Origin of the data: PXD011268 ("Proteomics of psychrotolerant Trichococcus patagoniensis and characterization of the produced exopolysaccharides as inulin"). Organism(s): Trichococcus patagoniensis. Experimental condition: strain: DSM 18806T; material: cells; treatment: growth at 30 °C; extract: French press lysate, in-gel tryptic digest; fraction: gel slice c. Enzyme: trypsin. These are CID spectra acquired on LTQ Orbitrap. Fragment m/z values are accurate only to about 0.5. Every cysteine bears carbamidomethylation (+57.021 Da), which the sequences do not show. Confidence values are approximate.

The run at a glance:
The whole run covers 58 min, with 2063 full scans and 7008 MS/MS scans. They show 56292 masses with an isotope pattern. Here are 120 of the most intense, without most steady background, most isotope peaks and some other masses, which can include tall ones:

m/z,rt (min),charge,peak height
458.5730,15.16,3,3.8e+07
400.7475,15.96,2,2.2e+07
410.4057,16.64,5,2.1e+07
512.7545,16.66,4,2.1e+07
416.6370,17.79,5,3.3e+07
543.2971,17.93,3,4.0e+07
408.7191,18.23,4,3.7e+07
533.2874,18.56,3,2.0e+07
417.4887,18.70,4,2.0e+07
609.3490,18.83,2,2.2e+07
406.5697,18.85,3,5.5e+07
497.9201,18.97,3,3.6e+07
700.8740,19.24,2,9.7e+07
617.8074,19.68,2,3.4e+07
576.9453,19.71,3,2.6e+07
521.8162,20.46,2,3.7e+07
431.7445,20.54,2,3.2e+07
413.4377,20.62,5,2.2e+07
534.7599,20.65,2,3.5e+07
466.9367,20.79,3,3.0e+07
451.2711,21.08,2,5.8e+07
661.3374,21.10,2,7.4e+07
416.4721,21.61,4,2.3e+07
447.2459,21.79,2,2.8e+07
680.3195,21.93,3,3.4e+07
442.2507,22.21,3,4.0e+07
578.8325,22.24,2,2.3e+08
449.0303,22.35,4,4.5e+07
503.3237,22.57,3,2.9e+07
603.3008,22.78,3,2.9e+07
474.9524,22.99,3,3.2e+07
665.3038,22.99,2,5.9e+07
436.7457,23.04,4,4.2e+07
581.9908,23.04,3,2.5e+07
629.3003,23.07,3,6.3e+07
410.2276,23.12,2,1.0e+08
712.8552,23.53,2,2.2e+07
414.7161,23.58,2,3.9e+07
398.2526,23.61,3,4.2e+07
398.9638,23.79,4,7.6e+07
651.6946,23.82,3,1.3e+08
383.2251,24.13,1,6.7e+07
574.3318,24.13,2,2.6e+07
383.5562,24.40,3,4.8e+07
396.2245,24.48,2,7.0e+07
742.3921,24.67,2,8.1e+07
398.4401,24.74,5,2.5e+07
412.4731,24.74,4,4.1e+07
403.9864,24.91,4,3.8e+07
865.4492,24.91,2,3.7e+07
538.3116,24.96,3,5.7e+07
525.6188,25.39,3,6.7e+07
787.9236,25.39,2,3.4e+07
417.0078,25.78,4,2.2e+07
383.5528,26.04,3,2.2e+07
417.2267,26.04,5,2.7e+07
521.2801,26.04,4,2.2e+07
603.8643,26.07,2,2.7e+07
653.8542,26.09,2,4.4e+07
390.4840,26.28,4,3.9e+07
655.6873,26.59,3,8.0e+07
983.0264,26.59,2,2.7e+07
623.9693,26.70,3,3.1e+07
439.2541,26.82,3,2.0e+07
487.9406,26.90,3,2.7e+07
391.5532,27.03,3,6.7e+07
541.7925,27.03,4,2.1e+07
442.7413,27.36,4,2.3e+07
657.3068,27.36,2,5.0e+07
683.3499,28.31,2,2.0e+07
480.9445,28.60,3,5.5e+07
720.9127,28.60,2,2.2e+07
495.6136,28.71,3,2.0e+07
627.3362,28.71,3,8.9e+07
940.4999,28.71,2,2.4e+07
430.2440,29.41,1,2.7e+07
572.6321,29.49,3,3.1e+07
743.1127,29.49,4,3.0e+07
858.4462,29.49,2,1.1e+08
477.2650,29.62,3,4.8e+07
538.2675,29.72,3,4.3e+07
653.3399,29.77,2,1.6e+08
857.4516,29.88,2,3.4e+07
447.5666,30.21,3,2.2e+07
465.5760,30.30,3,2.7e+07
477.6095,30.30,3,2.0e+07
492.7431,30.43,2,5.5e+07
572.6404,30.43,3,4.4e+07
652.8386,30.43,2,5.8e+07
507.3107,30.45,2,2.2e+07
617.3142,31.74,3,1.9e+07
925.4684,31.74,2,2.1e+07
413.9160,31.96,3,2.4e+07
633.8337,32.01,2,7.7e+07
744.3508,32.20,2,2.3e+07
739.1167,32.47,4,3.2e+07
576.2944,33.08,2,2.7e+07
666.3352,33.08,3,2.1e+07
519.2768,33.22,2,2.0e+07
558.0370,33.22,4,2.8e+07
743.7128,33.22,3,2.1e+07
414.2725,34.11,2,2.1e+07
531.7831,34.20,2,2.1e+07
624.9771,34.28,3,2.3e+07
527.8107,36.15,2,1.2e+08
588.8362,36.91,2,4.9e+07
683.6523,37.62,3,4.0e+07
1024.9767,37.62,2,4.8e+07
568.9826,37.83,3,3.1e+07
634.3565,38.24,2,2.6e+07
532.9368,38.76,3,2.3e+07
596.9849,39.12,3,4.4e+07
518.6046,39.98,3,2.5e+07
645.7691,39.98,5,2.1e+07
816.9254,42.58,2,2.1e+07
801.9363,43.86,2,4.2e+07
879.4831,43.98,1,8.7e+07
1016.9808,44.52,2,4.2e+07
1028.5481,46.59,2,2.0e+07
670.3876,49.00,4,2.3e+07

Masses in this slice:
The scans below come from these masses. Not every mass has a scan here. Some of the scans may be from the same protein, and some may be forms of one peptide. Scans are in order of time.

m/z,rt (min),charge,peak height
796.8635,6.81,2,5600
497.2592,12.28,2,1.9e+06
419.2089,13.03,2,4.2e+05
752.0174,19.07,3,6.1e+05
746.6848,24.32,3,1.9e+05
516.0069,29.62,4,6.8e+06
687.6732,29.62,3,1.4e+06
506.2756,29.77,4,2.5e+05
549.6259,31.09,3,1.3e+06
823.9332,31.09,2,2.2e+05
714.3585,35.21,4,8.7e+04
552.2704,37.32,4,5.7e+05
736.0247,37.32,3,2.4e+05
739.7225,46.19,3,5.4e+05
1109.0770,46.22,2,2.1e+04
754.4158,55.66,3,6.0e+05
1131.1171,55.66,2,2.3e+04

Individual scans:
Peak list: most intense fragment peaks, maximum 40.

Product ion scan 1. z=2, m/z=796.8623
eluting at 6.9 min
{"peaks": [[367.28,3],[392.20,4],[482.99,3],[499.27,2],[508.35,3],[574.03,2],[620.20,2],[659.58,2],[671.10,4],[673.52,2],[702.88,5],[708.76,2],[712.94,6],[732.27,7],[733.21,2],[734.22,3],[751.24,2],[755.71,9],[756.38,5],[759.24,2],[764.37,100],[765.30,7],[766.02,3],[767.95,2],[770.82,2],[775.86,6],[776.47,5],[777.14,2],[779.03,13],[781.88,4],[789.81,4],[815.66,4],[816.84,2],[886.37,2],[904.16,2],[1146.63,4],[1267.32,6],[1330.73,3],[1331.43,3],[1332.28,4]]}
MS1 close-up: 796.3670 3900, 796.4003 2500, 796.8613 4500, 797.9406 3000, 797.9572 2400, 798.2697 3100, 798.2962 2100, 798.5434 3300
Best candidate: MEILNMPEEMAER (75%)
Ion assignments: y6 (764.37) | b6 (732.27) | b6 iso1 (733.21) | y6 iso1 (765.30)

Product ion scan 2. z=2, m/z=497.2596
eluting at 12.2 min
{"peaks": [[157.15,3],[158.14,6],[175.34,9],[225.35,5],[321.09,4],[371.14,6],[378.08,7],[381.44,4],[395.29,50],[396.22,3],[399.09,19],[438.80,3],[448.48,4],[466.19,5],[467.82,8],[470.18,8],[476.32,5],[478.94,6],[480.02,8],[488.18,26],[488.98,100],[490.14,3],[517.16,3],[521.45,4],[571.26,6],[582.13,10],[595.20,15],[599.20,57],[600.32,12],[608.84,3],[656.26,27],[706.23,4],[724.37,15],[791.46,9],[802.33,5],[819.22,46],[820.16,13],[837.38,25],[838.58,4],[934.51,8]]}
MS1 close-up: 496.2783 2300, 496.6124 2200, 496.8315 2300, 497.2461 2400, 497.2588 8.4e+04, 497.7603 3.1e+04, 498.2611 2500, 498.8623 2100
Best candidate: RLEAEGYR (99%)
Ion assignments: y1 (175.34) | y3 (395.29) | y5 (595.20) | y6 (724.37) | y7 (837.38) | b3 (399.09) | b4 (470.18) | b5 (599.20) | b6 (656.26) | b7 (819.22) | y1-H2O (157.15) | y1-NH3 (158.14) | y2-NH3 (321.09) | y3-NH3 (378.08) | y6-H2O (706.23) | b5-NH3 (582.13) | b7-NH3 (802.33) | a3 (371.14) | a5 (571.26) | parent-H2O^2+ (488.18) | parent-NH3^2+ (488.98) | y3 iso1 (396.22) | b5 iso1 (600.32) | b7 iso1 (820.16) | y7 iso1 (838.58)

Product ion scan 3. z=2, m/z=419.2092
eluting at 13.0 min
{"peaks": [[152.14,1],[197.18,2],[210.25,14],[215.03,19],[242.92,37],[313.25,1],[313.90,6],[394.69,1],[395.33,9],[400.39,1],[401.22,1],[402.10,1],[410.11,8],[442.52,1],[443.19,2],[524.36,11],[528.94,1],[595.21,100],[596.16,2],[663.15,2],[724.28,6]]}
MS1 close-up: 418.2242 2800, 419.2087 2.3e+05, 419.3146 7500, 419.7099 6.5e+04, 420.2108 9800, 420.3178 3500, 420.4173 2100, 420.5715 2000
Relative to scan 2, the neutral mass is about 156.10 Da lighter. Shared peaks include scan 2's y3, y5 and y6. Moved by the same mass: that scan's b3 to 242.92 (b2 here), b4 to 313.90 (b3 here), b5 to 443.19 (b4 here).
Best candidate: LEAEGYR (99%)
Ion assignments: y3 (395.33) | y4 (524.36) | y5 (595.21) | y6 (724.28) | b2 (242.92) | b3 (313.90) | b4 (443.19) | a2 (215.03) | parent-H2O^2+ (410.11) | y5 iso1 (596.16)

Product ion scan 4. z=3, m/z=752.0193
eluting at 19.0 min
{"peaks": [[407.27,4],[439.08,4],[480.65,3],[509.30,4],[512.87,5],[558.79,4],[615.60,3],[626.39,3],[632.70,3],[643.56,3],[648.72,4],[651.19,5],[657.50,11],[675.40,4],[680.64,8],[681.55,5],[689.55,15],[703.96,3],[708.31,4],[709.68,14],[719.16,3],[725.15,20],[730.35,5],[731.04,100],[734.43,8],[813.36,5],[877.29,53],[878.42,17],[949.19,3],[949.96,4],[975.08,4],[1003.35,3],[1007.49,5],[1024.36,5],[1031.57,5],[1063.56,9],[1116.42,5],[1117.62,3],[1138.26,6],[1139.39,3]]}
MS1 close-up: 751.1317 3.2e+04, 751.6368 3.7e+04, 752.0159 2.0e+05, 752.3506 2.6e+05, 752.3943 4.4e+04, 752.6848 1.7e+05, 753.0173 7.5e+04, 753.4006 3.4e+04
Best candidate: KLDEKM[Oxidation]EILNMPEEM[Dioxidation]AER (35%)
Ion assignments: y8 (1024.36) | y9 (1138.26) | y10^2+ (626.39) | y17^2+ (1063.56) | y17^3+ (709.68) | b8 (1003.35) | b9 (1116.42) | b9^2+ (558.79) | b10^2+ (615.60) | b9 iso1 (1117.62) | y9 iso1 (1139.39)

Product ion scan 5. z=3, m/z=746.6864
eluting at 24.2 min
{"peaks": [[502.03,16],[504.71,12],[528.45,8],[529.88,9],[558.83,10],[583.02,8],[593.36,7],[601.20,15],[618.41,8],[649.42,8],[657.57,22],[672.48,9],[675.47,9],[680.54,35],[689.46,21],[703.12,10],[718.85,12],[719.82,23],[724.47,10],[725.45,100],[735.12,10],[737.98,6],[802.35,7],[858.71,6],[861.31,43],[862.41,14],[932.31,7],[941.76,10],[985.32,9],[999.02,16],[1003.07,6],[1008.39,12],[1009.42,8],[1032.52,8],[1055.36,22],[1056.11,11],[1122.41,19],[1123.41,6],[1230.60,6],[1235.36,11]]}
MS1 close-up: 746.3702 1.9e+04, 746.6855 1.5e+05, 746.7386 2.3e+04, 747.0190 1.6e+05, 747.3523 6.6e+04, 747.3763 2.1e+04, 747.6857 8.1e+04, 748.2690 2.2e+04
Best candidate: KLDEKM[Oxidation]EILNM[Oxidation]PEEMAER (99%)
Ion assignments: y7 (861.31) | y8 (1008.39) | y8^2+ (504.71) | y9 (1122.41) | y10 (1235.36) | y10^2+ (618.41) | y15^2+ (941.76) | y16^2+ (999.02) | y17^2+ (1055.36) | b9^2+ (558.83) | b10 (1230.60) | b11^2+ (689.46) | b12^2+ (737.98) | b13^2+ (802.35) | b17^2+ (1032.52) | b11-H2O^2+ (680.54) | y7 iso1 (862.41) | y8 iso1 (1009.42) | y9 iso1 (1123.41)

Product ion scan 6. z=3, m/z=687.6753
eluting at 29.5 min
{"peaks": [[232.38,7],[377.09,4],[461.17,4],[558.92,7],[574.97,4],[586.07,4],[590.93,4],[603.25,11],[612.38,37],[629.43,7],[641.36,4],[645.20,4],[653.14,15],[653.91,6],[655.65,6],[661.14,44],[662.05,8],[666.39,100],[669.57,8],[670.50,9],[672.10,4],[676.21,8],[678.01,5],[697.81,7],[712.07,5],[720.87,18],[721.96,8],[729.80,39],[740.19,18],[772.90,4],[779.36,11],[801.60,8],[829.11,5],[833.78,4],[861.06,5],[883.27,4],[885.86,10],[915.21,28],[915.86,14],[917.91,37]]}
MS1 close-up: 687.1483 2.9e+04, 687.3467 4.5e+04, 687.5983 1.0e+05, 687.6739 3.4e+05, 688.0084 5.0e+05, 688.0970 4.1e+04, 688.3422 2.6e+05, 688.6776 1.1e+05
Best candidate: LLNYVHPTFVHVM[Oxidation]M[Oxidation]DGR (99%)
Ion assignments: y6 (740.19) | y12^2+ (729.80) | y13^2+ (779.36) | y14^2+ (861.06) | y15^2+ (917.91) | b5 (603.25) | b15^2+ (915.21) | y12-H2O^2+ (720.87) | y15^3+ or y10^2+ (612.38) | y11^2+ or b11^2+ (661.14)

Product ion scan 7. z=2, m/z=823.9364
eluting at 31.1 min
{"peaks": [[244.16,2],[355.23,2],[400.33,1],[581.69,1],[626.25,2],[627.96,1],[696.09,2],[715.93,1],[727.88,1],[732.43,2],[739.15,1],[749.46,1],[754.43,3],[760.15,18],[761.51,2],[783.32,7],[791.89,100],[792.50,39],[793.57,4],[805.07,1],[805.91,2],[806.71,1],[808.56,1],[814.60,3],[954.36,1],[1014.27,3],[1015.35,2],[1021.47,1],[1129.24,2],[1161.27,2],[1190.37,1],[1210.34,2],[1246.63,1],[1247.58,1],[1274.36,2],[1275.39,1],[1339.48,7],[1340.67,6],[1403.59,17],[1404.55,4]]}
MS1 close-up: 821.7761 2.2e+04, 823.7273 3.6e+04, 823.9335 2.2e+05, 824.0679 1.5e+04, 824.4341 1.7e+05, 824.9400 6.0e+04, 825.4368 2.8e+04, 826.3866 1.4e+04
Best candidate: RNEILQLM[Oxidation]M[Oxidation]IEPK (90%)
Ion assignments: b6 (754.43) | b8 (1014.27) | b10 (1274.36) | b11 (1403.59) | b8 iso1 (1015.35) | b10 iso1 (1275.39) | b11 iso1 (1404.55)

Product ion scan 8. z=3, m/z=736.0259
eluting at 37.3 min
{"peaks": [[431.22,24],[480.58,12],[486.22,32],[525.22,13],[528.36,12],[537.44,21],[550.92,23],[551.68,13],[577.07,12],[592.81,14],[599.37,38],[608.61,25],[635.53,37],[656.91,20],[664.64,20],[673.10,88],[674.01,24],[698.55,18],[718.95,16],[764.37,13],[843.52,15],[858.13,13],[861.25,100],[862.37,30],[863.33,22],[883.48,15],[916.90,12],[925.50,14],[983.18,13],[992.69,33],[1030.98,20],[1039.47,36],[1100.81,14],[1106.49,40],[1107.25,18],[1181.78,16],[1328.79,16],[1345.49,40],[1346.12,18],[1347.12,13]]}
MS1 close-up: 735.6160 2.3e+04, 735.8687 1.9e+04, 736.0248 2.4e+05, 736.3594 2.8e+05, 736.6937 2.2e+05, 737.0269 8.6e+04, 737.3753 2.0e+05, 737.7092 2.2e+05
Relative to scan 5, this peptide measures about 31.98 Da lighter. Moved by the same mass, divided by the ion's charge: that scan's b11^2+ to 673.10, y15^2+ to 925.50, y16^2+ to 983.18, y17^2+ to 1039.47.
Best candidate: KLDEKMEILNMPEEMAER (99%)
Ion assignments: y5 (635.53) | y6 (764.37) | y7^2+ (431.22) | y8 (992.69) | y9 (1106.49) | y15^2+ (925.50) | y16^2+ (983.18) | y17^2+ (1039.47) | b4 (486.22) | b9 (1100.81) | b9^2+ (550.92) | b11 (1345.49) | b11^2+ (673.10) | b11-H2O^2+ (664.64) | y7 or y14^2+ (861.25)

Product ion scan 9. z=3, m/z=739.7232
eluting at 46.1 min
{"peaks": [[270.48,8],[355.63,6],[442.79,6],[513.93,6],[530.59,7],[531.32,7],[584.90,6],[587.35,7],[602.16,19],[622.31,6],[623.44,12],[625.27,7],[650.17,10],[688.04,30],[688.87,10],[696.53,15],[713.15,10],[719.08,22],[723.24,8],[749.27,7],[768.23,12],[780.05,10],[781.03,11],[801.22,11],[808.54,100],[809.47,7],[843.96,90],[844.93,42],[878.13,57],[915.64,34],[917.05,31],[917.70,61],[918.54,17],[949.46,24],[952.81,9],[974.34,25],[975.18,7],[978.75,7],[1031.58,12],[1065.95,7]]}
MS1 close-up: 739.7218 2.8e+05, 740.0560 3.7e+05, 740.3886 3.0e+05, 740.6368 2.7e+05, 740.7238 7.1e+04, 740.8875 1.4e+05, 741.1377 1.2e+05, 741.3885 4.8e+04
Best candidate: GVNLM[Oxidation]AGPDFGVLIITHYQR (90%)
Ion assignments: y13^2+ (780.05) | y14^2+ (808.54) | y15^2+ (843.96) | y16^2+ (917.70) | y17^2+ (974.34) | y18^3+ (688.04) | b5 (531.32) | b6 (602.16) | b18-NH3^2+ or b18-H2O^2+ (949.46)

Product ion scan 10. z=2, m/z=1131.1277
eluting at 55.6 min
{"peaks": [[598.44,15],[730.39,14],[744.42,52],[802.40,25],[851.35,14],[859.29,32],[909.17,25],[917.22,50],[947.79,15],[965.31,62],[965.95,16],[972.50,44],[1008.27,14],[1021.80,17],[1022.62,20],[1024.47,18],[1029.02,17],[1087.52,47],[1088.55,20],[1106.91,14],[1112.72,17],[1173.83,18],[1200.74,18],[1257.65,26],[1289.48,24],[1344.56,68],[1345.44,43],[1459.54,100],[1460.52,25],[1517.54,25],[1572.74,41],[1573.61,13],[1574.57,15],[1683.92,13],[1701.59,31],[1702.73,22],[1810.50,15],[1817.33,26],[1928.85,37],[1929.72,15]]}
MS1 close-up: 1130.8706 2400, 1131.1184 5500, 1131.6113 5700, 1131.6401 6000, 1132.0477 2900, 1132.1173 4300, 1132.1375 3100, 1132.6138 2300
Best candidate: FAILDEIDSGLDIDALKVVSK (99%)
Ion assignments: y7 (744.42) | y8 (859.29) | y9 (972.50) | y10 (1087.52) | y11 (1200.74) | y12 (1257.65) | y13 (1344.56) | y14 (1459.54) | y14^2+ (730.39) | y15 (1572.74) | y16^2+ (851.35) | y17^2+ (909.17) | y18^2+ (965.95) | y19^2+ (1021.80) | b7 (802.40) | b8 (917.22) | b12 (1289.48) | b14 (1517.54) | b18 (1928.85) | y16-H2O or b16-H2O (1683.92) | y16 or b16 (1701.59) | y10 iso1 (1088.55) | y13 iso1 (1345.44) | y14 iso1 (1460.52) | y15 iso1 (1573.61)

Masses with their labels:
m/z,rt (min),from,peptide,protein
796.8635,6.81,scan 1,MEILNMPEEMAER (uncertain),"Iron-regulated ABC transporter ATPase subunit SufC (A0A2T5IIU6), if the peptide is right"
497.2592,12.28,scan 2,RLEAEGYR,Iron-regulated ABC transporter ATPase subunit SufC (A0A2T5IIU6)
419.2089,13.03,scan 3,LEAEGYR,Iron-regulated ABC transporter ATPase subunit SufC (A0A2T5IIU6)
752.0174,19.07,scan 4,KLDEKM[Oxidation]EILNMPEEM[Dioxidation]AER (only a guess),"Iron-regulated ABC transporter ATPase subunit SufC (A0A2T5IIU6), if the peptide is right"
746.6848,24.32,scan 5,KLDEKM[Oxidation]EILNM[Oxidation]PEEMAER,Iron-regulated ABC transporter ATPase subunit SufC (A0A2T5IIU6)
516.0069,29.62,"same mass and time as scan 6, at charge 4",LLNYVHPTFVHVM[Oxidation]M[Oxidation]DGR,Iron-regulated ABC transporter ATPase subunit SufC (A0A2T5IIU6)
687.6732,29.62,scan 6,LLNYVHPTFVHVM[Oxidation]M[Oxidation]DGR,Iron-regulated ABC transporter ATPase subunit SufC (A0A2T5IIU6)
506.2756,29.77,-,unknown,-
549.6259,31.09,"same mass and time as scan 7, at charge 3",RNEILQLM[Oxidation]M[Oxidation]IEPK,Iron-regulated ABC transporter ATPase subunit SufC (A0A2T5IIU6)
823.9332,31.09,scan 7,RNEILQLM[Oxidation]M[Oxidation]IEPK,Iron-regulated ABC transporter ATPase subunit SufC (A0A2T5IIU6)
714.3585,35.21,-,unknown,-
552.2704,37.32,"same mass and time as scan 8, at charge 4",KLDEKMEILNMPEEMAER,Iron-regulated ABC transporter ATPase subunit SufC (A0A2T5IIU6)
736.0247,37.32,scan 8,KLDEKMEILNMPEEMAER,Iron-regulated ABC transporter ATPase subunit SufC (A0A2T5IIU6)
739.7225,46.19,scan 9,GVNLM[Oxidation]AGPDFGVLIITHYQR,Iron-regulated ABC transporter ATPase subunit SufC (A0A2T5IIU6)
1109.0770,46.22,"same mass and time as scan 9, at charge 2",GVNLM[Oxidation]AGPDFGVLIITHYQR,Iron-regulated ABC transporter ATPase subunit SufC (A0A2T5IIU6)
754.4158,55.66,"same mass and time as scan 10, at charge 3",FAILDEIDSGLDIDALKVVSK,Iron-regulated ABC transporter ATPase subunit SufC (A0A2T5IIU6)
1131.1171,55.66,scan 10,FAILDEIDSGLDIDALKVVSK,Iron-regulated ABC transporter ATPase subunit SufC (A0A2T5IIU6)

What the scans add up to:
- Scans 2, 3, 5, 6, 7, 8, 9 and 10: 7 peptides of Iron-regulated ABC transporter ATPase subunit SufC (C8U37_1126, A0A2T5IIU6). These scans cover residues 123-140, 153-223 and 235-242 of its 257 residues. Scans 1 and 4 may belong here too.